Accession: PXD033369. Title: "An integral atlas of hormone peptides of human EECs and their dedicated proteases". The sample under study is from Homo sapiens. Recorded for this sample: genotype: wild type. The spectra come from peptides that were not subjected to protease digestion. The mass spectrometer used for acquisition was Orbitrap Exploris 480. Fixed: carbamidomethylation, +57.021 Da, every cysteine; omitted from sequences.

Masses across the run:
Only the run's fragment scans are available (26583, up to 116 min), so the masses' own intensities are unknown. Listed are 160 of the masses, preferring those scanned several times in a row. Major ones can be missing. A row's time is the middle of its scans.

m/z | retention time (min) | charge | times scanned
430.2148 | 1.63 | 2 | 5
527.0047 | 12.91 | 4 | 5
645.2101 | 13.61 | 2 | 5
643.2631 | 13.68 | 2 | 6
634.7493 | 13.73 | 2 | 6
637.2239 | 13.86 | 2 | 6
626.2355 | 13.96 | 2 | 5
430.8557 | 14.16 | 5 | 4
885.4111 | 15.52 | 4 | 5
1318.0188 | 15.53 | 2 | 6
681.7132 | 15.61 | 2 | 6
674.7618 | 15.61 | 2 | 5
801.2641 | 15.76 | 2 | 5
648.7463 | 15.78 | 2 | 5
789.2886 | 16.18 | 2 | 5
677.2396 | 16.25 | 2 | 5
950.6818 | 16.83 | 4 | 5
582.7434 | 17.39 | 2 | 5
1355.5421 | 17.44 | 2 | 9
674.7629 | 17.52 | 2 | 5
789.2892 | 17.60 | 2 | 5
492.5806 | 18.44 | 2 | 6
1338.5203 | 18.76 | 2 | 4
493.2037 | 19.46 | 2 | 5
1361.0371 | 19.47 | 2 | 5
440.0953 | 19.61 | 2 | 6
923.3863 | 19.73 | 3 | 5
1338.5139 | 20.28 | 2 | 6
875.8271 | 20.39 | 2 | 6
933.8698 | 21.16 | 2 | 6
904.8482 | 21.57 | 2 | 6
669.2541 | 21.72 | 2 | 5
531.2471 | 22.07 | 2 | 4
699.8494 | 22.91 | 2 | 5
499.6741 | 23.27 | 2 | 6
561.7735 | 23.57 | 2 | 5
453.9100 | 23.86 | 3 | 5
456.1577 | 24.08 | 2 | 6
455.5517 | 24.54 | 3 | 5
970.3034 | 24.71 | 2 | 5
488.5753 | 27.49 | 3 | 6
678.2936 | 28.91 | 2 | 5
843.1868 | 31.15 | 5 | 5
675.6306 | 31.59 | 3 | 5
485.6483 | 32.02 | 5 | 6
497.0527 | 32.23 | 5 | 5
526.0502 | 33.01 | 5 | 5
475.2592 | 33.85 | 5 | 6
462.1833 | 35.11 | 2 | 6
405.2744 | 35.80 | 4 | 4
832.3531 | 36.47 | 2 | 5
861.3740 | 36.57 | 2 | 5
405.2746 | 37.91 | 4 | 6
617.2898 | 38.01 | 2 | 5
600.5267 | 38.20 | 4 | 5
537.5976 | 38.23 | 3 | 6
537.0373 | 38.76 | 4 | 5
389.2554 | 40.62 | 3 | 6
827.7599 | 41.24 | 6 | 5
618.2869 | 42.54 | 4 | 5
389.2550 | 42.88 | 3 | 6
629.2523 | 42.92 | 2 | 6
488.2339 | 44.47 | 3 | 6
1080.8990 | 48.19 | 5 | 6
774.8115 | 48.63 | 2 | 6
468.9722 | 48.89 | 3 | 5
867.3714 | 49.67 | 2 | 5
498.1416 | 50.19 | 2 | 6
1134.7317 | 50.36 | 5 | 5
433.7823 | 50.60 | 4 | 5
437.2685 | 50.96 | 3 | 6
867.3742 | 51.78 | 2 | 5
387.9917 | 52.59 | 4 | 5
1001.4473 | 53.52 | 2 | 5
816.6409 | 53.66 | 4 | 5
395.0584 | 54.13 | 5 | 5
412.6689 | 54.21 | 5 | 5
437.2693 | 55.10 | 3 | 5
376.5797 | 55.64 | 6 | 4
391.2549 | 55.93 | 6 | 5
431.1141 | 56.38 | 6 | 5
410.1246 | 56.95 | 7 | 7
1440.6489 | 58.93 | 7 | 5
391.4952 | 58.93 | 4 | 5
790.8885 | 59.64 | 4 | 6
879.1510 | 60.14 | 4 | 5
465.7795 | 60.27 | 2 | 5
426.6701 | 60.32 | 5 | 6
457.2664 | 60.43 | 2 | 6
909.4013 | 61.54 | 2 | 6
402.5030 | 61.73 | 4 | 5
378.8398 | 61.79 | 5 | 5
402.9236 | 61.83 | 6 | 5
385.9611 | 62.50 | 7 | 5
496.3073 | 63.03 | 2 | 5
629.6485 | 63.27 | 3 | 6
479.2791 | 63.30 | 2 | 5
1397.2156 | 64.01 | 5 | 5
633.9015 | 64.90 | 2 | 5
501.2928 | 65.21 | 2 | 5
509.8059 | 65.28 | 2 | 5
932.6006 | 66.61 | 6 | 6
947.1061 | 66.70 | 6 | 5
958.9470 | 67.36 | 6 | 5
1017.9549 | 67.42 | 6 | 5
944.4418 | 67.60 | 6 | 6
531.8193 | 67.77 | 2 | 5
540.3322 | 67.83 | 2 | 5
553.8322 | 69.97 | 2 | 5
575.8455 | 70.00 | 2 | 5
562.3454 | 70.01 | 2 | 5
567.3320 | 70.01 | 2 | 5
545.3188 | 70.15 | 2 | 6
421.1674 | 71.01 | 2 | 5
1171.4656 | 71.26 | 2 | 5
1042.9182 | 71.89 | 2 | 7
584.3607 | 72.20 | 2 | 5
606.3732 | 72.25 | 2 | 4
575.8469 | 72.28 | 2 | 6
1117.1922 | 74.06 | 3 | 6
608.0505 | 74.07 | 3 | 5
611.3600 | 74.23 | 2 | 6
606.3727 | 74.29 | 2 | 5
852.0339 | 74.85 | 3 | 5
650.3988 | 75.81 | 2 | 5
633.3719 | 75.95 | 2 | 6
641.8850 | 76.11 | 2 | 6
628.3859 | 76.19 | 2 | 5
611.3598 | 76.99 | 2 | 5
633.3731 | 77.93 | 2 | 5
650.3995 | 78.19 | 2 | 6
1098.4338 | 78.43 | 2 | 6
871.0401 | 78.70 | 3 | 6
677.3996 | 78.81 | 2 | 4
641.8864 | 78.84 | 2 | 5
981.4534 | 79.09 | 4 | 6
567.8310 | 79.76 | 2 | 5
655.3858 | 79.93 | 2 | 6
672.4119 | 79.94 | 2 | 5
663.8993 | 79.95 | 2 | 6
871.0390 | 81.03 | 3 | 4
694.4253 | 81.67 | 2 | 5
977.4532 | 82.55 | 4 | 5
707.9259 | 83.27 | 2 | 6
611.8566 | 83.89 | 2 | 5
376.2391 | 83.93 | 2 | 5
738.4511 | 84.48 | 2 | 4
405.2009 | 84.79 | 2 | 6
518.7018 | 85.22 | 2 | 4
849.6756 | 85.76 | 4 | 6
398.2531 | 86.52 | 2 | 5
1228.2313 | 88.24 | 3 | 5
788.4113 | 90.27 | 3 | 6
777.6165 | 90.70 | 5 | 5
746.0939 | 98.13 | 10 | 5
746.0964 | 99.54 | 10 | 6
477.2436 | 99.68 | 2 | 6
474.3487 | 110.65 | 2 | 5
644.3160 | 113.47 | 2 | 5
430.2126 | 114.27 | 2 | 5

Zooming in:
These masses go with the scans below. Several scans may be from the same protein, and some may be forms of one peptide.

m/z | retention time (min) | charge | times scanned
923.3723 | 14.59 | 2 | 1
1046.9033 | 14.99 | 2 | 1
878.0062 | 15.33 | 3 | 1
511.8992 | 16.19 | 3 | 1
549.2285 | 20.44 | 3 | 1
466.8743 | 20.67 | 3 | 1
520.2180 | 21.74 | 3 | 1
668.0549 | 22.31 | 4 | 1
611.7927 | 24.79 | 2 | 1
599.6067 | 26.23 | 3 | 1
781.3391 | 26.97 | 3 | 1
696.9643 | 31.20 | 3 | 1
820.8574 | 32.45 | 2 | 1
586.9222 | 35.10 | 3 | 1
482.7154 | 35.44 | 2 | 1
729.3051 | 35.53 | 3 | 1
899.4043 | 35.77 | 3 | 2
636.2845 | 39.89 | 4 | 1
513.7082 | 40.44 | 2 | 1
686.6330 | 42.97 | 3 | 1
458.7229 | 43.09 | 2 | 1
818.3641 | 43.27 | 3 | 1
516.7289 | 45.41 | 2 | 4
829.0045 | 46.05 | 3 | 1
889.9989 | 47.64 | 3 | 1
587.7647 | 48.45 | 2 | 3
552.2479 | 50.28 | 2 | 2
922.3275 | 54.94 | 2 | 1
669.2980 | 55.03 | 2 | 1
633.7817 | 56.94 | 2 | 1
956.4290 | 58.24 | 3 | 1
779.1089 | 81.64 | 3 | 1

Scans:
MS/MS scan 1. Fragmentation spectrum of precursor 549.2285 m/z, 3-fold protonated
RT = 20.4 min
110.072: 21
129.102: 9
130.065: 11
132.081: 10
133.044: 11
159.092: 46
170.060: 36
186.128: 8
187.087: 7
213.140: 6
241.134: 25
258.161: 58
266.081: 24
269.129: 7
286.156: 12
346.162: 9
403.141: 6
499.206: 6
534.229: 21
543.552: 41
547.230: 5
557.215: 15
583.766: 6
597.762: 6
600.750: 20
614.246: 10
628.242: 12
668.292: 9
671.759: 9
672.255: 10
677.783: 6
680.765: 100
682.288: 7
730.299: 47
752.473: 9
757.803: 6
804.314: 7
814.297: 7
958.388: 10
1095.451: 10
Fragment assignments:
imm H: 110.072
imm C(cam): 133.044
imm W: 159.092
a2+: 258.161
y2+: 266.081
b2+: 286.156
y3+: 403.141
p-NH3+++: 543.552
b4+: 547.230
y5+: 557.215
y10++: 600.750
y11-H2O++: 671.759
y11-NH3++: 672.255
y11++: 680.765
b11-NH3++: 682.288
y12++: 730.299
y7+: 814.297
Top candidate: WVCTERPCPGHCS (almost certain)
From: Mucin-6 (MUC6, Q6W4X9)

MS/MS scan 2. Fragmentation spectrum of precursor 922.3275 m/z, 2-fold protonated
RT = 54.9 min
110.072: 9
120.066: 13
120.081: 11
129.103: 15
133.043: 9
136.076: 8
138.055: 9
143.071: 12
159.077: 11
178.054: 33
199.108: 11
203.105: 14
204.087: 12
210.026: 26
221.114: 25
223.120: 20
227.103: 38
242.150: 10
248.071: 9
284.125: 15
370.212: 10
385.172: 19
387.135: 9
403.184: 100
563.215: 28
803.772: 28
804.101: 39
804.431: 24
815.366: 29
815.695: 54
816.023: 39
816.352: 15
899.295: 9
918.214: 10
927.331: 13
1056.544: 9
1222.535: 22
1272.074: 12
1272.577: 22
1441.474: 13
Fragment assignments:
y1+: 120.066
imm F: 120.081
imm C(cam): 133.043
y2-H2O+: 159.077
b2+: 248.071
PEG internal: 284.125
y4-H2O+: 385.172
CPE internal: 387.135
y4+: 403.184
y5+: 563.215
y8+: 927.331
b12+: 1441.474
Top candidate: SCSSSCTFGCFCPEGT (highly likely)
From: Mucin-6 (MUC6, Q6W4X9)

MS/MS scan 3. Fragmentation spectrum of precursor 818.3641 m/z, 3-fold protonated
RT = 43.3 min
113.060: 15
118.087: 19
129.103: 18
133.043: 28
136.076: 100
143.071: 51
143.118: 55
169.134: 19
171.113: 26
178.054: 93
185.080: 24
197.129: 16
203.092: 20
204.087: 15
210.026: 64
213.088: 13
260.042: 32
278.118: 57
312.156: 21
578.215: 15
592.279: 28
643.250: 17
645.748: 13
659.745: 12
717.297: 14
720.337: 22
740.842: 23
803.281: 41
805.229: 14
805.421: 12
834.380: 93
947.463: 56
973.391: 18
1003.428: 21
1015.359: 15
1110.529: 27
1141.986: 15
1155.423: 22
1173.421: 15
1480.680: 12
Fragment assignments:
y1+: 118.087
imm C(cam): 133.043
imm Y: 136.076
a2+: 143.118
VP-CO internal: 169.134
b2+: 171.113
VP internal: 197.129
PD internal: 213.088
y2+: 278.118
PVD internal: 312.156
y5+: 592.279
PVDGCN internal: 643.250
y6+: 720.337
y13++: 740.842
y7+: 834.380
y8+: 947.463
b9+: 973.391
y9+: 1110.529
y20++: 1141.986
y13+: 1480.680
Top candidate: AVPVDGCNCPDGTYLNQKGECV (highly likely)
From: Mucin-6 (MUC6, Q6W4X9)

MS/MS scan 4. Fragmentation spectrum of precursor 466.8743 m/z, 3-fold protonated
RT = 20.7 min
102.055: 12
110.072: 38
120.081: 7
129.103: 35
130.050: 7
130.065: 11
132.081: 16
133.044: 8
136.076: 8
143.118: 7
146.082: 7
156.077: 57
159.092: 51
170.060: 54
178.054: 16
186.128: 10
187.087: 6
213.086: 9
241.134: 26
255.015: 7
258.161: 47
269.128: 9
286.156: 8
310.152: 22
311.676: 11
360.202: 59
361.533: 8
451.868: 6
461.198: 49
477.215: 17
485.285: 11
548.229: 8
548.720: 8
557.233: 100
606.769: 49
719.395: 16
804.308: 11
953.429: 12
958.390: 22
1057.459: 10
Relative to scan 1, this peptide measures about 247.06 Da lighter. Recurring here: that scan's b2+. Moved by the same mass, divided by the ion's charge: scan 1's y3+ to 156.077 (y1+ here), y5+ to 310.152 (y3+ here), y10++ to 477.215 (y8++ here), y11++ to 557.233 (y9++ here), y12++ to 606.769 (y10++ here).
Fragment assignments:
imm E: 102.055
imm H: 110.072
imm C(cam): 133.044
y1+: 156.077
imm W: 159.092
a2+: 258.161
b2+: 286.156
y3+: 310.152
p-NH3+++: 461.198
y8++: 477.215
y9-H2O++: 548.229
y9-NH3++: 548.720
y9++: 557.233
y10++: 606.769
y8+: 953.429
Top candidate: WVCTERPCPGH (almost certain)
From: Mucin-6 (MUC6, Q6W4X9)

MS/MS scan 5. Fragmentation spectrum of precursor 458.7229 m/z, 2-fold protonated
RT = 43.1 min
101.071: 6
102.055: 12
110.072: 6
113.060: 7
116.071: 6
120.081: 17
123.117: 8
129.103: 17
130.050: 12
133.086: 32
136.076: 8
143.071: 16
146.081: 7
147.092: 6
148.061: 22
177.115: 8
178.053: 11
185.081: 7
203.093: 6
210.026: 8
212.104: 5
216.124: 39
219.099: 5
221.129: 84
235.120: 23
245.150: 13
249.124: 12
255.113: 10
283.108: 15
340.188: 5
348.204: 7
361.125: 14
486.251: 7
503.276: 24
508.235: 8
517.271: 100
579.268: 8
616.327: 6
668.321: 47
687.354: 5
Fragment assignments:
imm H: 110.072
imm F: 120.081
a2+: 221.129
b2+: 249.124
PHI internal: 348.204
PHIC internal: 508.235
PHICA internal: 579.268
y6+: 668.321
Top candidate: TFPHICAA (about even)
From: Mucin-6 (MUC6, Q6W4X9), if the peptide is right

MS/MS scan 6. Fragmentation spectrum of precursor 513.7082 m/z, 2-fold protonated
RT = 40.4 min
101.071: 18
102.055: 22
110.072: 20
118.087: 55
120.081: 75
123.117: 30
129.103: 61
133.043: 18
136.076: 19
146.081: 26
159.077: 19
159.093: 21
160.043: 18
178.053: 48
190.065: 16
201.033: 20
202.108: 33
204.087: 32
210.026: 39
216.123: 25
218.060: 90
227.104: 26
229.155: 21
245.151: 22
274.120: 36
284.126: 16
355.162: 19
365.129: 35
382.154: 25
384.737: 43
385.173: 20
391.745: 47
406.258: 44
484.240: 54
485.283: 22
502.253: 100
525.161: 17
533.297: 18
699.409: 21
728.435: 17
Fragment assignments:
imm E: 102.055
y1+: 118.087
imm F: 120.081
imm C(cam): 133.043
a2+: 190.065
b2+: 218.060
PEG internal: 284.126
b3+: 365.129
PEGT internal: 385.173
y5-H2O+: 484.240
y5+: 502.253
b4+: 525.161
Top candidate: GCFCPEGTV (almost certain)
From: Mucin-6 (MUC6, Q6W4X9) (or a close relative)

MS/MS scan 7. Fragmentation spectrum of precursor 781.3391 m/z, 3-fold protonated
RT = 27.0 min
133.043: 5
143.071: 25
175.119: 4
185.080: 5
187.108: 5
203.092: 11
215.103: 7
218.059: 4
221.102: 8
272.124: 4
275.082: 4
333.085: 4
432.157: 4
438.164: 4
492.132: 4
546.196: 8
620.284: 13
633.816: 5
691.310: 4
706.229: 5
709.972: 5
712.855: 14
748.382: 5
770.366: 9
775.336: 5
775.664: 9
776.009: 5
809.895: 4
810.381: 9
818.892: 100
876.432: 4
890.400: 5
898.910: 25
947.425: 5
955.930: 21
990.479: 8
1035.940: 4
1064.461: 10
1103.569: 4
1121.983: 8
Fragment assignments:
imm C(cam): 133.043
y1+: 175.119
a2+: 187.108
b2+: 215.103
GC internal: 218.059
b3+: 272.124
CN internal: 275.082
DGC internal: 333.085
b4+: 432.157
GCNC internal: 492.132
b5+: 546.196
y5+: 620.284
y10++: 633.816
b6+: 706.229
y18+++: 709.972
y12++: 712.855
y6+: 748.382
y13++: 770.366
p-H2O+++: 775.336
p-NH3+++: 775.664
y14-H2O++: 809.895
y14-NH3++: 810.381
y14++: 818.892
y7+: 876.432
y15-NH3++: 890.400
y15++: 898.910
y16-NH3++: 947.425
y16++: 955.930
y8+: 990.479
y17++: 1035.940
y18++: 1064.461
y9+: 1103.569
y19++: 1121.983
Top candidate: VDGCNCPDGTYLNQKGECVR (almost certain)
From: Mucin-6 (MUC6, Q6W4X9)

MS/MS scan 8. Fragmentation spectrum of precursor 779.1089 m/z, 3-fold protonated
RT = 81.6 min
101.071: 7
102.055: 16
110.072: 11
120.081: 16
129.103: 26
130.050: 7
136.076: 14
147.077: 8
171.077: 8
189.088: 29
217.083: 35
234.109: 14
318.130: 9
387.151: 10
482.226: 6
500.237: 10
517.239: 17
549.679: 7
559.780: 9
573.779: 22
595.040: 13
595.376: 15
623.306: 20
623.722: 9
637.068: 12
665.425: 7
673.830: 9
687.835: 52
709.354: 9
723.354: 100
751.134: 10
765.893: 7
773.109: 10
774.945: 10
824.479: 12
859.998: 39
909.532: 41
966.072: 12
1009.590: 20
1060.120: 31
Fragment assignments:
imm Q: 101.071
imm E: 102.055
y1-NH3+: 130.050
imm Y: 136.076
y1+: 147.077
a2+: 189.088
b2+: 217.083
y2+: 234.109
b3+: 318.130
b4-H2O+: 387.151
b5-H2O+: 500.237
y13++: 774.945
y14++: 824.479
y15++: 859.998
y16++: 909.532
y17++: 966.072
y18++: 1009.590
y19++: 1060.120
Top candidate: SETSLVAVVYLSRQDKIVISQ (highly likely)
From: Mucin-6 (MUC6, Q6W4X9)

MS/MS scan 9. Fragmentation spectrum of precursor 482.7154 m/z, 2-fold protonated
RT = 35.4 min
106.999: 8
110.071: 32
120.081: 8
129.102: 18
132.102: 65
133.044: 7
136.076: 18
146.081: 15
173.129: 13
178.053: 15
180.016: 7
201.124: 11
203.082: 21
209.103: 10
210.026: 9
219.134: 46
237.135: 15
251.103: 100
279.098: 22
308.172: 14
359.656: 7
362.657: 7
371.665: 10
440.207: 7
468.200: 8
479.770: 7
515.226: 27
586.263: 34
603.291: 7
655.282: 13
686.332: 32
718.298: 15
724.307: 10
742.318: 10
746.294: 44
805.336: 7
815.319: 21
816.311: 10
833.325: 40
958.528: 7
Fragment assignments:
imm H: 110.071
y1+: 132.102
imm C(cam): 133.044
imm Y: 136.076
y2-H2O+: 201.124
HA internal: 209.103
y2+: 219.134
VH internal: 237.135
a2+: 251.103
b2+: 279.098
VHA internal: 308.172
VHAC internal: 468.200
b4+: 515.226
b5+: 586.263
y6+: 686.332
a6+: 718.298
b6+: 746.294
a7+: 805.336
b7-H2O+: 815.319
b7+: 833.325
Top candidate: DYVHACSL (almost certain)
From: Mucin-6 (MUC6, Q6W4X9)

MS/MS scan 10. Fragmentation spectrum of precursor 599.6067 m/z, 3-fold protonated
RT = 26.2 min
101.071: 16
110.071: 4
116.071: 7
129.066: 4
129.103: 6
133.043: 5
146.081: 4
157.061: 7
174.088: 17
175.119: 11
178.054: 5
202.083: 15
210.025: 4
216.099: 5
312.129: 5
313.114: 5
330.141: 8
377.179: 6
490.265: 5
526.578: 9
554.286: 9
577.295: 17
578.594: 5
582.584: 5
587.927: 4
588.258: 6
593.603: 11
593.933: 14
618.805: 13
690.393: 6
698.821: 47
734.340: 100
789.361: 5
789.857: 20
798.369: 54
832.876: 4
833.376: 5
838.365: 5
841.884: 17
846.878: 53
Fragment assignments:
imm Q: 101.071
imm C(cam): 133.043
a2+: 174.088
y1+: 175.119
b2+: 202.083
SQ internal: 216.099
b3-H2O+: 312.129
b3-NH3+: 313.114
b3+: 330.141
y3+: 377.179
y4+: 490.265
y9++: 554.286
y5+: 577.295
p-H2O+++: 593.603
p-NH3+++: 593.933
y10++: 618.805
y11++: 698.821
y12++: 734.340
y13-H2O++: 789.361
y13-NH3++: 789.857
y13++: 798.369
y14-H2O++: 832.876
y7-NH3+: 833.376
y14++: 841.884
Top candidate: NSQACERTCLSLSDR (almost certain)
From: Mucin-6 (MUC6, Q6W4X9)

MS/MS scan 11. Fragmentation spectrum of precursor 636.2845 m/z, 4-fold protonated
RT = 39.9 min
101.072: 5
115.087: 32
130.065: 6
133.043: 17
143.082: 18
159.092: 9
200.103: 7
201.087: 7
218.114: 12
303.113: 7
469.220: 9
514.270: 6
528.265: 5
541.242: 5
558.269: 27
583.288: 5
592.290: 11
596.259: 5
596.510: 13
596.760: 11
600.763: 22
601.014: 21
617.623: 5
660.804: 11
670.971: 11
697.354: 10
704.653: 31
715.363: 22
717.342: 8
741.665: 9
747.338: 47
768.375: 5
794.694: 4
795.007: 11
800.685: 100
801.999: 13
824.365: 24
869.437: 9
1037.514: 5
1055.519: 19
Fragment assignments:
imm Q: 101.072
a2+: 115.087
imm C(cam): 133.043
b2+: 143.082
imm W: 159.092
b3+: 303.113
b13+++: 541.242
y18++++: 600.763
y18++++ iso1: 601.014
y14+++: 617.623
y10++: 660.804
y15+++: 670.971
y16+++: 704.653
y11++: 717.342
y17+++: 747.338
y18+++: 800.685
y19+++: 824.365
Top candidate: AACQTCRCTLGRWVCTERPC (highly likely)
From: Mucin-6 (MUC6, Q6W4X9)

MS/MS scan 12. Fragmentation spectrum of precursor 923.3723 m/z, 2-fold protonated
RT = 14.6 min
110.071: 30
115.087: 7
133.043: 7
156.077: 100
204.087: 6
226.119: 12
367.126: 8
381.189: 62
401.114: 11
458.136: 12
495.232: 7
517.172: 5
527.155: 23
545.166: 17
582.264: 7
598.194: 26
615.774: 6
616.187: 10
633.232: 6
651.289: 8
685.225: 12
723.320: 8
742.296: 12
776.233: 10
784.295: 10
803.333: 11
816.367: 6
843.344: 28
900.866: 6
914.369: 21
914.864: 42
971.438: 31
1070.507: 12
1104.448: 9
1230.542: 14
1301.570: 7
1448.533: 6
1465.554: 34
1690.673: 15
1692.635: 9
Fragment assignments:
imm H: 110.071
imm C(cam): 133.043
y1+: 156.077
PQ internal: 226.119
y3+: 381.189
b3+: 401.114
b4+: 458.136
y4+: 495.232
a5+: 517.172
b5-H2O+: 527.155
b5+: 545.166
y5+: 582.264
b6-H2O+: 598.194
y10++: 615.774
y11++: 651.289
y13++: 723.320
y6+: 742.296
b7+: 776.233
y14++: 803.333
y7+: 843.344
p-H2O++: 914.369
p-NH3++: 914.864
y8+: 971.438
y9+: 1070.507
b10+: 1104.448
y10+: 1230.542
y11+: 1301.570
b13-NH3+: 1448.533
b13+: 1465.554
b15+: 1690.673
Top candidate: (pyro)-QECGSACVKTCSNPQH (almost certain)
From: Mucin-6 (MUC6, Q6W4X9)

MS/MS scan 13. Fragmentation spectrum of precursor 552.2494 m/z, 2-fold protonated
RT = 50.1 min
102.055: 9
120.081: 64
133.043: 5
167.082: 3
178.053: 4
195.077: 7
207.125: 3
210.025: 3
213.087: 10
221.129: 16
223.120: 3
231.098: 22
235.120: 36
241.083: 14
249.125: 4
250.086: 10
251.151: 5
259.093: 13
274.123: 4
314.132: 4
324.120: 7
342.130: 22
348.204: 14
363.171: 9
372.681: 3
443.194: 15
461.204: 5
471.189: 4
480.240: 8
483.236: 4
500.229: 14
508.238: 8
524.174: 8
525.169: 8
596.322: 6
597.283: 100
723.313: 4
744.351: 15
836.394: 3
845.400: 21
Fragment assignments:
a1+: 102.055
imm F: 120.081
imm C(cam): 133.043
PH-CO internal: 207.125
TF-CO internal: 221.129
a2+: 231.098
PH internal: 235.120
b2-H2O+: 241.083
TF internal: 249.125
y2+: 250.086
HI internal: 251.151
b2+: 259.093
IC internal: 274.123
b3-H2O+: 342.130
PHI internal: 348.204
y3+: 363.171
y6++: 372.681
TFPH internal: 483.236
y4+: 500.229
PHIC internal: 508.238
y5+: 597.283
b6-H2O+: 723.313
y6+: 744.351
b7-H2O+: 836.394
y7+: 845.400
Top candidate: EETFPHICA (almost certain)
From: Mucin-6 (MUC6, Q6W4X9)

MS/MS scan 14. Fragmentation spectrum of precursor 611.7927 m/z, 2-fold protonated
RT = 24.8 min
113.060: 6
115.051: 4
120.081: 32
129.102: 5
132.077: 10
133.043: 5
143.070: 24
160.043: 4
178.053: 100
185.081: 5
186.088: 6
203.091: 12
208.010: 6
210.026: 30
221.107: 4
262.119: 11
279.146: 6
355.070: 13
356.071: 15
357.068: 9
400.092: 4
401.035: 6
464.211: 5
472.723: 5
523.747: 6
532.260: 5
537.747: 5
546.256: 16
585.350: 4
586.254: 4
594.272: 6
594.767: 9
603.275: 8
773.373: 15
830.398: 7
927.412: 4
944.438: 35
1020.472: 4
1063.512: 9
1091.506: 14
Fragment assignments:
y1-NH3+: 115.051
imm F: 120.081
y1+: 132.077
imm C(cam): 133.043
b2+: 186.088
y2-NH3+: 262.119
y2+: 279.146
b9-NH3++: 464.211
b9++: 472.723
b10-NH3++: 537.747
b10++: 546.256
p-NH3++: 603.275
b7+: 773.373
b8+: 830.398
b9-NH3+: 927.412
b9+: 944.438
y9-NH3+: 1020.472
a10+: 1063.512
b10+: 1091.506
Top candidate: GQTRGLCGNFN-(amid) (almost certain)
From: Mucin-6 (MUC6, Q6W4X9)

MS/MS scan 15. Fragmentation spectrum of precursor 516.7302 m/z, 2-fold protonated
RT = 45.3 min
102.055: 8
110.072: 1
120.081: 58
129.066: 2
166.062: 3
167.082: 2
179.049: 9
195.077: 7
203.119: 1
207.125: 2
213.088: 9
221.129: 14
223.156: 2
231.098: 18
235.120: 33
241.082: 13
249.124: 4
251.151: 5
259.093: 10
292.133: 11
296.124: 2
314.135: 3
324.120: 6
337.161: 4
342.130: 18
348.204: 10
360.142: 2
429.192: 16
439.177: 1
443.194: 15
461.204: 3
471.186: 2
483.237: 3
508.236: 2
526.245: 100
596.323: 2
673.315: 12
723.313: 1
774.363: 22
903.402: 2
Relative to scan 13, the neutral mass is about 71.04 Da lighter. The peaks in common include that scan's b2+. Shifted by that mass: scan 13's y2+ to 179.049 (y1+ here), y3+ to 292.133 (y2+ here), y4+ to 429.192 (y3+ here), y5+ to 526.245 (y4+ here), y6+ to 673.315 (y5+ here).
Fragment assignments:
a1+: 102.055
imm H: 110.072
imm F: 120.081
y1+: 179.049
PH-CO internal: 207.125
TF-CO internal: 221.129
HI-CO internal: 223.156
a2+: 231.098
PH internal: 235.120
b2-H2O+: 241.082
TF internal: 249.124
HI internal: 251.151
b2+: 259.093
y2+: 292.133
y5++: 337.161
b3-H2O+: 342.130
PHI internal: 348.204
b3+: 360.142
y3+: 429.192
TFPH internal: 483.237
y4-H2O+: 508.236
y4+: 526.245
y5+: 673.315
b6-H2O+: 723.313
y6+: 774.363
y7+: 903.402
Top candidate: EETFPHIC (almost certain)
From: Mucin-6 (MUC6, Q6W4X9)

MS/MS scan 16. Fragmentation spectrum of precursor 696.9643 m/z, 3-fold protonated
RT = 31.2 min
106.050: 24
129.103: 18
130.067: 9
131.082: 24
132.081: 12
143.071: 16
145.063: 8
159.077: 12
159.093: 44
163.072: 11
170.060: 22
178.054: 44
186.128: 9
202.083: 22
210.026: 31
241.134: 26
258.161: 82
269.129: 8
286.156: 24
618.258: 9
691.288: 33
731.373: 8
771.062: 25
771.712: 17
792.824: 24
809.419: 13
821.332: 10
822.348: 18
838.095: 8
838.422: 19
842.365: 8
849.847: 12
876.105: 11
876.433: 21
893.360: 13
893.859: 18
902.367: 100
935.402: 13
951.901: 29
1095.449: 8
Compared with scan 1, this peptide measures about 443.21 Da heavier. Recurring here: that scan's b2+. Shifted by that mass, divided by the ion's charge: scan 1's y10++ to 822.348 (y15++ here), y11++ to 902.367 (y16++ here), y12++ to 951.901 (y17++ here).
Fragment assignments:
y1+: 106.050
y2-H2O+: 145.063
imm W: 159.093
y2+: 163.072
y3-H2O+: 202.083
a2+: 258.161
b2+: 286.156
p-NH3+++: 691.288
y15++: 822.348
y16-H2O++: 893.360
y16-NH3++: 893.859
y16++: 902.367
b15++: 935.402
y17++: 951.901
Top candidate: WVCTERPCPGHCSLEGGS (highly likely)
From: Mucin-6 (MUC6, Q6W4X9)

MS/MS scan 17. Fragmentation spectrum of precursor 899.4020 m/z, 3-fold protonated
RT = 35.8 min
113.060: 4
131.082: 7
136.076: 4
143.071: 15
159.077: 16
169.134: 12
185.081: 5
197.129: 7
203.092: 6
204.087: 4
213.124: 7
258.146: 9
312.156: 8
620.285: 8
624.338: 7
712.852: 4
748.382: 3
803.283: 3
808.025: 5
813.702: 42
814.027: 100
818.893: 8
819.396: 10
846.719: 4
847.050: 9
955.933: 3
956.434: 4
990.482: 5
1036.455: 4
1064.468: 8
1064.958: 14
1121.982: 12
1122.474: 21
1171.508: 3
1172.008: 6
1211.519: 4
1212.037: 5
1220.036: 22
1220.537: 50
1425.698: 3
Against scan 7, this peptide measures about 354.19 Da heavier. Recurring here: that scan's y5+, y6+, y8+, y12++, y14++, y16++, y18++ and y19++.
Fragment assignments:
a2+: 131.082
imm Y: 136.076
b2+: 159.077
b3+: 258.146
PVD internal: 312.156
y5+: 620.285
y12++: 712.852
y6+: 748.382
y14++: 818.893
y14++ iso1: 819.396
y22+++: 846.719
y22+++ iso1: 847.050
y16++: 955.933
y16++ iso1: 956.434
y8+: 990.482
y18++: 1064.468
y19++: 1121.982
y19++ iso1: 1122.474
y20++: 1171.508
y20++ iso1: 1172.008
y21-NH3++: 1211.519
y21++: 1220.036
y21++ iso1: 1220.537
Top candidate: SAVPVDGCNCPDGTYLNQKGECVR (highly likely)
From: Mucin-6 (MUC6, Q6W4X9)

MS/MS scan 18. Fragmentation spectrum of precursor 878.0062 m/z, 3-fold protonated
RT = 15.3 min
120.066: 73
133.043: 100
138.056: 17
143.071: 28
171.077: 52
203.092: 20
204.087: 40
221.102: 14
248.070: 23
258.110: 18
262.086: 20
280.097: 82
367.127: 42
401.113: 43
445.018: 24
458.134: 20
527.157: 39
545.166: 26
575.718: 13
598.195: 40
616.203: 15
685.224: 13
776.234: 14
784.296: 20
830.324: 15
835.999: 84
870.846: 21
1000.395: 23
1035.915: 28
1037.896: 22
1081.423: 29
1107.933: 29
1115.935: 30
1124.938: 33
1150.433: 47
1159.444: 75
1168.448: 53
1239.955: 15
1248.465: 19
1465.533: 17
Fragment assignments:
y1+: 120.066
imm C(cam): 133.043
CS internal: 248.070
b2+: 258.110
y2-H2O+: 262.086
y2+: 280.097
y3+: 367.127
b3-NH3+: 401.113
b4-NH3+: 458.134
b5-NH3+: 545.166
y10++: 575.718
b6-NH3+: 616.203
b7-NH3+: 776.234
y15++: 870.846
y17++: 1000.395
y18++: 1035.915
b18-NH3++: 1037.896
b19-NH3++: 1081.423
y20++: 1107.933
b20-NH3++: 1124.938
y10+: 1150.433
b21-NH3++: 1168.448
b22-NH3++: 1248.465
Top candidate: QECGSACVKTCSNPQHSCSSSCT (highly likely)
From: Mucin-6 (MUC6, Q6W4X9)

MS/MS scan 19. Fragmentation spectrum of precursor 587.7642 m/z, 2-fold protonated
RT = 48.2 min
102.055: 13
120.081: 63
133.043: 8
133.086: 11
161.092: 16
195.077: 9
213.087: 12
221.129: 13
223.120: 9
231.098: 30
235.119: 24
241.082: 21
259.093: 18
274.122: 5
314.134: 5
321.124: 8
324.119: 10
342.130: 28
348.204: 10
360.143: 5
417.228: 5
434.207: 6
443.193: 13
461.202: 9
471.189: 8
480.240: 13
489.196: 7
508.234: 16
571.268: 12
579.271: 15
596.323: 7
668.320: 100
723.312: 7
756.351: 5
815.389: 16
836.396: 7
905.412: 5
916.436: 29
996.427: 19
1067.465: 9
Against scan 13, this peptide measures about 71.03 Da heavier. Shared peaks include scan 13's b2+. Shifted by that mass: that scan's y2+ to 321.124 (y3+ here), y3+ to 434.207 (y4+ here), y4+ to 571.268 (y5+ here), y5+ to 668.320 (y6+ here), y6+ to 815.389 (y7+ here).
Fragment assignments:
a1+: 102.055
imm F: 120.081
imm C(cam): 133.043
y2+: 161.092
a2+: 231.098
PH internal: 235.119
b2-H2O+: 241.082
b2+: 259.093
IC internal: 274.122
y3+: 321.124
b3-H2O+: 342.130
PHI internal: 348.204
b3+: 360.143
y4+: 434.207
b4-H2O+: 489.196
PHIC internal: 508.234
y5+: 571.268
PHICA internal: 579.271
y6+: 668.320
b6-H2O+: 723.312
y7+: 815.389
b7-H2O+: 836.396
y8+: 916.436
b8-H2O+: 996.427
b9-H2O+: 1067.465
Top candidate: EETFPHICAA (almost certain)
From: Mucin-6 (MUC6, Q6W4X9)

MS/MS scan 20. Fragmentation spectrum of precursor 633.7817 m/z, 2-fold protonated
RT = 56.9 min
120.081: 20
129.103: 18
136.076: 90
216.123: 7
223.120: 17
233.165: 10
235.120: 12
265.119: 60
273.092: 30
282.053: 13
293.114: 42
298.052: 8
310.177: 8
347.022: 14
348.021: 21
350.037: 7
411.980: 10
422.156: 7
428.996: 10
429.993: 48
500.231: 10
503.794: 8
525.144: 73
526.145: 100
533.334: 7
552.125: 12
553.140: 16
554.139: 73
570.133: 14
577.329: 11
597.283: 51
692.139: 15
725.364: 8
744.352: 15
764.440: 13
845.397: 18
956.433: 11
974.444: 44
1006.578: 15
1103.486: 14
Relative to scan 13, the neutral mass is about 163.06 Da heavier. Shared peaks include scan 13's y4+, y5+, y6+ and y7+. Shifted by that mass: scan 13's b2+ to 422.156 (b3+ here).
Fragment assignments:
imm F: 120.081
imm Y: 136.076
a2+: 265.119
b2+: 293.114
b3+: 422.156
y4+: 500.231
y5+: 597.283
y6+: 744.352
y7+: 845.397
y8-H2O+: 956.433
y8+: 974.444
y9+: 1103.486
Top candidate: YEETFPHICA (almost certain)
From: Mucin-6 (MUC6, Q6W4X9)

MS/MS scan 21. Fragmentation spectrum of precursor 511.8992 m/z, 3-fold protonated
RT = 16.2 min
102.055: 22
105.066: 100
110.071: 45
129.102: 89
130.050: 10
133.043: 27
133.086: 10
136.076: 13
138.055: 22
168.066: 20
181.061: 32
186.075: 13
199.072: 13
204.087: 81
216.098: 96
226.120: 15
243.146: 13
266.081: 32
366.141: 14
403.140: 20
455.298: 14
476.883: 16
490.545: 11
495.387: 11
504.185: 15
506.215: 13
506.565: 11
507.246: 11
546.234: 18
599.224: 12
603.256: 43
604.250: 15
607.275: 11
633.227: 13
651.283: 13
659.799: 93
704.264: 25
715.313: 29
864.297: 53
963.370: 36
Fragment assignments:
imm E: 102.055
imm H: 110.071
imm C(cam): 133.043
b2-NH3+: 199.072
b2+: 216.098
NK internal: 243.146
y2+: 266.081
y3+: 403.140
LNKV internal: 455.298
y4+: 504.185
y9++: 546.234
y10++: 603.256
y5+: 633.227
y11-NH3++: 651.283
y11++: 659.799
y6+: 704.264
y12-NH3++: 715.313
y7+: 864.297
y8+: 963.370
Top candidate: SQLNKVCAETHCS (almost certain)
From: Mucin-6 (MUC6, Q6W4X9)

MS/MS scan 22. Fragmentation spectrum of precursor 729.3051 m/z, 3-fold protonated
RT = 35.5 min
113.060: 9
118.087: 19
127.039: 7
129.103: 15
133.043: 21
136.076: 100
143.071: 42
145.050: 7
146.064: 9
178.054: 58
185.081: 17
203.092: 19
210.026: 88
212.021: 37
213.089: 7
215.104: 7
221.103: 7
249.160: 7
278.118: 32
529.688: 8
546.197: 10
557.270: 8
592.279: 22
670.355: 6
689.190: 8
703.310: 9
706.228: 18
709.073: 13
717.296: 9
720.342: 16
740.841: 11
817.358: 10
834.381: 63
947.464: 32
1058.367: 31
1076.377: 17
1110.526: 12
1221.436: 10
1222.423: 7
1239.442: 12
Against scan 7, this peptide measures about 156.10 Da lighter. The peaks in common include scan 7's b2+, b5+ and b6+. Moved by the same mass, divided by the ion's charge: scan 7's y6+ to 592.279 (y5+ here), y7+ to 720.342 (y6+ here), y8+ to 834.381 (y7+ here), y9+ to 947.464 (y8+ here), y14++ to 740.841 (y13++ here).
Fragment assignments:
y1+: 118.087
imm C(cam): 133.043
imm Y: 136.076
PD internal: 213.089
b2+: 215.104
y2+: 278.118
b5+: 546.197
y5+: 592.279
y6-NH3+: 703.310
b6+: 706.228
y6+: 720.342
y13++: 740.841
y7-NH3+: 817.358
y7+: 834.381
y8+: 947.464
b10-H2O+: 1058.367
b10+: 1076.377
y9+: 1110.526
b11-H2O+: 1221.436
b11-NH3+: 1222.423
b11+: 1239.442
Top candidate: VDGCNCPDGTYLNQKGECV (almost certain)
From: Mucin-6 (MUC6, Q6W4X9)

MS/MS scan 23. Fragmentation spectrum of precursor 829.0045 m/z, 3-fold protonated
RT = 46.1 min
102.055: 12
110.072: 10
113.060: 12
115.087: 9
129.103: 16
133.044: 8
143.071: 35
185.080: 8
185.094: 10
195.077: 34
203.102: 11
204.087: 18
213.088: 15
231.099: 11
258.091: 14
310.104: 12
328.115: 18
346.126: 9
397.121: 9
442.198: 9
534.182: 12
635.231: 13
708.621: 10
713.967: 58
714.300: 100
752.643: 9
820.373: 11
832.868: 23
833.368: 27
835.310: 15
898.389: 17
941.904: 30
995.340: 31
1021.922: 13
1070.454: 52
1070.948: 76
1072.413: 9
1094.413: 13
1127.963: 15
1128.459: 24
Fragment assignments:
a1+: 102.055
imm H: 110.072
imm C(cam): 133.044
a2+: 203.102
b2-H2O+: 213.088
b2+: 231.099
b3-H2O+: 328.115
b3+: 346.126
y3+: 397.121
y4+: 534.182
y5+: 635.231
y18+++: 713.967
y18+++ iso1: 714.300
y14++: 832.868
y14++ iso1: 833.368
y7+: 835.310
y15++: 898.389
y16++: 941.904
y8+: 995.340
y17++: 1021.922
y18++: 1070.454
y18++ iso1: 1070.948
y9+: 1094.413
y19++: 1127.963
y19++ iso1: 1128.459
Top candidate: ETDPCSMSQLNKVCAETHCSM (almost certain)
From: Mucin-6 (MUC6, Q6W4X9)

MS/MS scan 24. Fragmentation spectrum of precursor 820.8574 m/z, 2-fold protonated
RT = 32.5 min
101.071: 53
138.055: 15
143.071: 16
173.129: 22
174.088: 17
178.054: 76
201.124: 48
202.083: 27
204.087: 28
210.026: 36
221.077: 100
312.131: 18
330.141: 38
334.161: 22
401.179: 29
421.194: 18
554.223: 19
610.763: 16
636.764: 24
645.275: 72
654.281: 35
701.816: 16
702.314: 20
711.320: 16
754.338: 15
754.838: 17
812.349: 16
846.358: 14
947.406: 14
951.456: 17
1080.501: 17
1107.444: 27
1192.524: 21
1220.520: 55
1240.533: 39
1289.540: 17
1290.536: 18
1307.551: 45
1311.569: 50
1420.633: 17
Compared with scan 10, the neutral mass is about 156.10 Da lighter. The peaks in common include scan 10's b2+ and b3+. Moved by the same mass: that scan's y3+ to 221.077 (y2+ here), y4+ to 334.161 (y3+ here), y5+ to 421.194 (y4+ here).
Fragment assignments:
imm Q: 101.071
LS-CO internal: 173.129
a2+: 174.088
LS internal: 201.124
b2+: 202.083
y2+: 221.077
b3-H2O+: 312.131
b3+: 330.141
y3+: 334.161
b4+: 401.179
y4+: 421.194
b9++: 554.223
b10++: 610.763
b11-H2O++: 645.275
b11++: 654.281
b12-H2O++: 701.816
b12-NH3++: 702.314
y12-H2O++: 711.320
b13++: 754.338
b13++ iso1: 754.838
p-NH3++: 812.349
b7+: 846.358
b8+: 947.406
y8+: 951.456
y9+: 1080.501
b9+: 1107.444
a10+: 1192.524
b10+: 1220.520
y10+: 1240.533
b11-H2O+: 1289.540
b11-NH3+: 1290.536
b11+: 1307.551
y11+: 1311.569
b12+: 1420.633
Top candidate: NSQACERTCLSLSD (almost certain)
From: Mucin-6 (MUC6, Q6W4X9)

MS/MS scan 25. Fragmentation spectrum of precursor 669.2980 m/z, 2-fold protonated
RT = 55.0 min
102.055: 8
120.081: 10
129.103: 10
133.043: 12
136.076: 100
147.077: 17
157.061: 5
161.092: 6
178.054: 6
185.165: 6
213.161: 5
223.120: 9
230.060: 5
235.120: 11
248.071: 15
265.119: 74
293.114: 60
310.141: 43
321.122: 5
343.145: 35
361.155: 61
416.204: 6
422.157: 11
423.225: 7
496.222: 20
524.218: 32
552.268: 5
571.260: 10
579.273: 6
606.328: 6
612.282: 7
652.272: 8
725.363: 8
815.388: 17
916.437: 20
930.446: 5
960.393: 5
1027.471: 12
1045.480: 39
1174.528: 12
Relative to scan 20, this peptide measures about 71.03 Da heavier. The peaks in common include that scan's b2+ and b3+. Moved by the same mass: that scan's y6+ to 815.388 (y7+ here), y7+ to 916.437 (y8+ here), y8+ to 1045.480 (y9+ here), y9+ to 1174.528 (y10+ here).
Fragment assignments:
imm E: 102.055
imm F: 120.081
imm C(cam): 133.043
imm Y: 136.076
y2+: 161.092
PH internal: 235.120
a2+: 265.119
b2+: 293.114
y3+: 321.122
b3+: 422.157
PHICA internal: 579.273
y7+: 815.388
y8+: 916.437
y9-H2O+: 1027.471
y9+: 1045.480
y10+: 1174.528
Top candidate: YEETFPHICAA (almost certain)
From: Mucin-6 (MUC6, Q6W4X9)

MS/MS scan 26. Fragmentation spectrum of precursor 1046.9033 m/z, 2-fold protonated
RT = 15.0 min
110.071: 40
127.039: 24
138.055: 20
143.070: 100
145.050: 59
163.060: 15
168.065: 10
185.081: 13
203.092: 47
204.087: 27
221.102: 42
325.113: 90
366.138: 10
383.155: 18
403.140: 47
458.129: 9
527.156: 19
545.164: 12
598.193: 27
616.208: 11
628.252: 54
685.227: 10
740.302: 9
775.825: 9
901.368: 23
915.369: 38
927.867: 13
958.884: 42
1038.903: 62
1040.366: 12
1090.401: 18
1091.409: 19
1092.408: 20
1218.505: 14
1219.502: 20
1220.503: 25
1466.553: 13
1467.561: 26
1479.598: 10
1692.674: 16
Relative to scan 12, the neutral mass is about 247.06 Da heavier. Recurring here: that scan's b4+ and b5+. Moved by the same mass: that scan's y1+ to 403.140 (y3+ here), y3+ to 628.252 (y5+ here), y7+ to 1090.401 (y9+ here), y8+ to 1218.505 (y10+ here).
Fragment assignments:
imm H: 110.071
y3+: 403.140
b4+: 458.129
b5-H2O+: 527.156
b5+: 545.164
b6-H2O+: 598.193
b6+: 616.208
y5+: 628.252
y9+: 1090.401
y9+ iso1: 1091.409
y9+ iso2: 1092.408
y10+: 1218.505
y10+ iso1: 1219.502
y10+ iso2: 1220.503
y15+: 1692.674
Top candidate: (pyro)-QECGSACVKTCSNPQHSC (highly likely)
From: Mucin-6 (MUC6, Q6W4X9)

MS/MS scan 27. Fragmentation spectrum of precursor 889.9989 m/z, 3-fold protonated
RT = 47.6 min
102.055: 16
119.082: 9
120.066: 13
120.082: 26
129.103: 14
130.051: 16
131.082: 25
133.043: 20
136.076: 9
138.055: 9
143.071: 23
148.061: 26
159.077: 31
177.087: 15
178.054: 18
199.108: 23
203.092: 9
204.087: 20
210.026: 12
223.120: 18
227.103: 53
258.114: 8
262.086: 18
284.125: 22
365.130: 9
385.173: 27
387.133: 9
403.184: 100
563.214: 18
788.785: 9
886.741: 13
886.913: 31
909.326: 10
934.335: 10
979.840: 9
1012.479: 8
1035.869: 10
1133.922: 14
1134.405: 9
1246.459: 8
Against scan 2, the neutral mass is about 824.33 Da heavier. The peaks in common include that scan's y1+, y4+ and y5+.
Fragment assignments:
y1-H2O+: 102.055
y1+: 120.066
imm F: 120.082
imm C(cam): 133.043
y2-H2O+: 159.077
y2+: 177.087
PE-CO internal: 199.108
PE internal: 227.103
b2+: 262.086
PEG internal: 284.125
FGC internal: 365.130
y4-H2O+: 385.173
CPE internal: 387.133
y4+: 403.184
y5+: 563.214
b14-H2O++: 788.785
y8-H2O+: 909.326
b11+: 1246.459
Top candidate: TCSNPQHSCSSSCTFGCFCPEGT (highly likely)
From: Mucin-6 (MUC6, Q6W4X9)

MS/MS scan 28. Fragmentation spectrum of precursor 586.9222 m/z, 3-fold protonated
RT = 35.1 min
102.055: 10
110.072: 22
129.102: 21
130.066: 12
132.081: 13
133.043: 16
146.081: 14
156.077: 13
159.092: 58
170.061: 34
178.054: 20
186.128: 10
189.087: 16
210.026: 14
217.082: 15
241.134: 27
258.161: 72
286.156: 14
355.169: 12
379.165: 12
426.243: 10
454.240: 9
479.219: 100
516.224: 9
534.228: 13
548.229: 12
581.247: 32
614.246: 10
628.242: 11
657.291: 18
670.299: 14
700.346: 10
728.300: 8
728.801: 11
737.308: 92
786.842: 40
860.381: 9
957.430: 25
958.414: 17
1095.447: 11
Against scan 1, the neutral mass is about 113.08 Da heavier. Shared peaks include scan 1's b2+. Shifted by that mass, divided by the ion's charge: that scan's y2+ to 379.165 (y3+ here), y3+ to 516.224 (y4+ here), y5+ to 670.299 (y6+ here), y10++ to 657.291 (y11++ here), y11++ to 737.308 (y12++ here).
Fragment assignments:
imm E: 102.055
imm H: 110.072
imm C(cam): 133.043
imm W: 159.092
a2+: 258.161
b2+: 286.156
y3+: 379.165
y4+: 516.224
p-NH3+++: 581.247
y11++: 657.291
y6+: 670.299
y12-H2O++: 728.300
y12-H2O++ iso1: 728.801
y12++: 737.308
y13++: 786.842
Top candidate: WVCTERPCPGHCSL (highly likely)
From: Mucin-6 (MUC6, Q6W4X9)

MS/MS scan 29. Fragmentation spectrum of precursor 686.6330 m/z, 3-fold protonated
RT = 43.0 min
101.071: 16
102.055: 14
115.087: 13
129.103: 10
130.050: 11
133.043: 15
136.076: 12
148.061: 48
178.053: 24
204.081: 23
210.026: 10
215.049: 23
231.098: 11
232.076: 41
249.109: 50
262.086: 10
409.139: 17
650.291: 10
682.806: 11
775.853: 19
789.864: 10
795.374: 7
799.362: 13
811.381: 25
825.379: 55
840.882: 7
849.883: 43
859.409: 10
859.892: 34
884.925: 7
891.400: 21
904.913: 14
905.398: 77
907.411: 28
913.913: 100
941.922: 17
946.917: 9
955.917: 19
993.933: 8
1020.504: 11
Fragment assignments:
imm Q: 101.071
imm E: 102.055
y1-H2O+: 130.050
imm C(cam): 133.043
y1+: 148.061
a2+: 204.081
y2-H2O+: 231.098
b2+: 232.076
y2+: 249.109
TC internal: 262.086
y3+: 409.139
b11++: 682.806
b12++: 775.853
y12++: 799.362
b13++: 825.379
y13-H2O++: 840.882
y13++: 849.883
y14-H2O++: 904.913
b14++: 905.398
y7+: 907.411
y14++: 913.913
b15-H2O++: 946.917
b15++: 955.917
y15++: 993.933
y8+: 1020.504
Top candidate: ACQTCRCTLGRWVCTE (almost certain)
From: Mucin-6 (MUC6, Q6W4X9)

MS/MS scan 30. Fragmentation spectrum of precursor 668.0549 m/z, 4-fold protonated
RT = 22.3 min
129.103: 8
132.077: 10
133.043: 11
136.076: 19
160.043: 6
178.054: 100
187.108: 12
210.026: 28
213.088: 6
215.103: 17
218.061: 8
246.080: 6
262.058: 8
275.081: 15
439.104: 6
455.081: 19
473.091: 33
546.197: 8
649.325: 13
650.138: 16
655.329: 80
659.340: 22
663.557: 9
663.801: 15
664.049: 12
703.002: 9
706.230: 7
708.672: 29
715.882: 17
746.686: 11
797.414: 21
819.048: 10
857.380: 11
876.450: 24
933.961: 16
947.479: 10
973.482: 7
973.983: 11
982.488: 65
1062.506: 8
Relative to scan 7, the neutral mass is about 327.20 Da heavier. The peaks in common include that scan's b2+, b5+ and b6+. Shifted by that mass, divided by the ion's charge: that scan's y5+ to 947.479 (y8+ here), y10++ to 797.414 (y13++ here), y12++ to 876.450 (y15++ here), y13++ to 933.961 (y16++ here), y14++ to 982.488 (y17++ here).
Fragment assignments:
imm C(cam): 133.043
imm Y: 136.076
a2+: 187.108
PD internal: 213.088
b2+: 215.103
GC internal: 218.061
CN internal: 275.081
b5+: 546.197
y17+++: 655.329
y11++: 659.340
p-H2O++++: 663.557
p-NH3++++: 663.801
p-NH3++++ iso1: 664.049
b6+: 706.230
y18+++: 708.672
y12++: 715.882
y19+++: 746.686
y13++: 797.414
y22+++: 857.380
y15++: 876.450
y16++: 933.961
y8+: 947.479
y17-H2O++: 973.482
y17-NH3++: 973.983
y17++: 982.488
y18++: 1062.506
Top candidate: VDGCNCPDGTYLNQKGECVRKAQ (almost certain)
From: Mucin-6 (MUC6, Q6W4X9)

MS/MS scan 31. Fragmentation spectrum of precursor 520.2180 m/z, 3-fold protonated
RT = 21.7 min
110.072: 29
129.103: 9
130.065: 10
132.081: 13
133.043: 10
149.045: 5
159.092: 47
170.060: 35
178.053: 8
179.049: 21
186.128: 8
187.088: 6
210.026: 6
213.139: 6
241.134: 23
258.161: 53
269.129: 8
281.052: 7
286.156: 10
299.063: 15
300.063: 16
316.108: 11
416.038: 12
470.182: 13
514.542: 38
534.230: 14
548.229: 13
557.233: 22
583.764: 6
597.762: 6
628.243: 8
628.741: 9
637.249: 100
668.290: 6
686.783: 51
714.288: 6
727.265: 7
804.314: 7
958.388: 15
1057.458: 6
Relative to scan 1, the neutral mass is about 87.03 Da lighter. The peaks in common include scan 1's b2+. Shifted by that mass, divided by the ion's charge: scan 1's y2+ to 179.049 (y1+ here), y3+ to 316.108 (y2+ here), y5+ to 470.182 (y4+ here), y7+ to 727.265 (y6+ here), y10++ to 557.233 (y9++ here).
Fragment assignments:
imm H: 110.072
imm C(cam): 133.043
imm W: 159.092
y1+: 179.049
a2+: 258.161
b2+: 286.156
y2+: 316.108
y4+: 470.182
p-NH3+++: 514.542
y9-H2O++: 548.229
y9++: 557.233
y10-H2O++: 628.243
y10-NH3++: 628.741
y10++: 637.249
y11++: 686.783
y6+: 727.265
Top candidate: WVCTERPCPGHC (almost certain)
From: Mucin-6 (MUC6, Q6W4X9)

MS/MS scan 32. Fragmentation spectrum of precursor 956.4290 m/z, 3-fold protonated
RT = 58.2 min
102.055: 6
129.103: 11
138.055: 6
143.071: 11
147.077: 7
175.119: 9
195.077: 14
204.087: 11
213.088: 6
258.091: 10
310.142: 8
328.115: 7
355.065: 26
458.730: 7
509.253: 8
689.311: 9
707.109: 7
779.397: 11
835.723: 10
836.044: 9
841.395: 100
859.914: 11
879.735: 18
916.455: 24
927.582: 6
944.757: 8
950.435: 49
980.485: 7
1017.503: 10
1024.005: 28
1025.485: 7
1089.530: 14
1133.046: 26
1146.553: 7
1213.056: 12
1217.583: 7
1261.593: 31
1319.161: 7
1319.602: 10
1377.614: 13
Against scan 23, this peptide measures about 382.27 Da heavier. Moved by the same mass: scan 23's y3+ to 779.397 (y6+ here), y4+ to 916.455 (y7+ here), y5+ to 1017.503 (y8+ here), y7+ to 1217.583 (y10+ here), y8+ to 1377.614 (y11+ here).
Fragment assignments:
a1+: 102.055
y1+: 175.119
b2-H2O+: 213.088
PC internal: 258.091
b3-H2O+: 328.115
y7++: 458.730
y8++: 509.253
y11++: 689.311
y6+: 779.397
y21+++: 841.395
y14++: 859.914
y22+++: 879.735
y7+: 916.455
p-H2O+++: 950.435
y16++: 980.485
y8+: 1017.503
y17++: 1024.005
y18++: 1089.530
y19++: 1133.046
y9+: 1146.553
y20++: 1213.056
y10+: 1217.583
y21++: 1261.593
y11+: 1377.614
Top candidate: ETDPCSMSQLNKVCAETHCSMLLR (almost certain)
From: Mucin-6 (MUC6, Q6W4X9)

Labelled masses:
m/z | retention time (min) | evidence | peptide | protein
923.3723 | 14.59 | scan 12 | (pyro)-QECGSACVKTCSNPQH | MUC6
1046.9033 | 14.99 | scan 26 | (pyro)-QECGSACVKTCSNPQHSC | MUC6
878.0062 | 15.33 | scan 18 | QECGSACVKTCSNPQHSCSSSCT | MUC6
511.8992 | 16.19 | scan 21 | SQLNKVCAETHCS | MUC6
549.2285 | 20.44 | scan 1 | WVCTERPCPGHCS | MUC6
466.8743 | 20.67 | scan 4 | WVCTERPCPGH | MUC6
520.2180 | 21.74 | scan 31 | WVCTERPCPGHC | MUC6
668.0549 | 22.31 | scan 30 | VDGCNCPDGTYLNQKGECVRKAQ | MUC6
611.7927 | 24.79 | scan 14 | GQTRGLCGNFN-(amid) | MUC6
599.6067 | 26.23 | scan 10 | NSQACERTCLSLSDR | MUC6
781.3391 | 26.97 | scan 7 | VDGCNCPDGTYLNQKGECVR | MUC6
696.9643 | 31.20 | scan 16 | WVCTERPCPGHCSLEGGS | MUC6
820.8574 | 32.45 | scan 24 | NSQACERTCLSLSD | MUC6
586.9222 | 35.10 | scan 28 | WVCTERPCPGHCSL | MUC6
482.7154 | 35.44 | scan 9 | DYVHACSL | MUC6
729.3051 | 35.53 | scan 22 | VDGCNCPDGTYLNQKGECV | MUC6
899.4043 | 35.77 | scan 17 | SAVPVDGCNCPDGTYLNQKGECVR | MUC6
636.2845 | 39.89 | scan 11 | AACQTCRCTLGRWVCTERPC | MUC6
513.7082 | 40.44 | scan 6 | GCFCPEGTV | MUC6 (or a close relative)
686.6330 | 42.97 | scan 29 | ACQTCRCTLGRWVCTE | MUC6
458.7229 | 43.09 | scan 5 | TFPHICAA (uncertain) | MUC6, if the peptide is right
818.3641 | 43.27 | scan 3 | AVPVDGCNCPDGTYLNQKGECV | MUC6
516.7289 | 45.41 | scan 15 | EETFPHIC | MUC6
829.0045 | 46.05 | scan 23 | ETDPCSMSQLNKVCAETHCSM | MUC6
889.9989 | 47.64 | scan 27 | TCSNPQHSCSSSCTFGCFCPEGT | MUC6
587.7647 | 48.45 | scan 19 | EETFPHICAA | MUC6
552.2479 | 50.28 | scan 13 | EETFPHICA | MUC6
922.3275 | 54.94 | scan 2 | SCSSSCTFGCFCPEGT | MUC6
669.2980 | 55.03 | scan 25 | YEETFPHICAA | MUC6
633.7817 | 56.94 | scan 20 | YEETFPHICA | MUC6
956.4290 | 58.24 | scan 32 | ETDPCSMSQLNKVCAETHCSMLLR | MUC6
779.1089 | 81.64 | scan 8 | SETSLVAVVYLSRQDKIVISQ | MUC6

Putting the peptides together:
- Scans 1, 2, 3, 4, 6, 7, 8, 9, 10, 11, 12, 13, 14, 15, 16, 17, 18, 19, 20, 21, 22, 23, 24, 25, 26, 27, 28, 29, 30, 31 and 32: 31 peptides of Mucin-6 (MUC6, Q6W4X9). These scans cover residues 309-341, 374-403, 447-467, 527-537, 574-597, 625-635, 638-645, 673-687 and 694-720 of its 2439 residues. 1 of the peptides could also come from a close relative. Scan 5 may belong here too.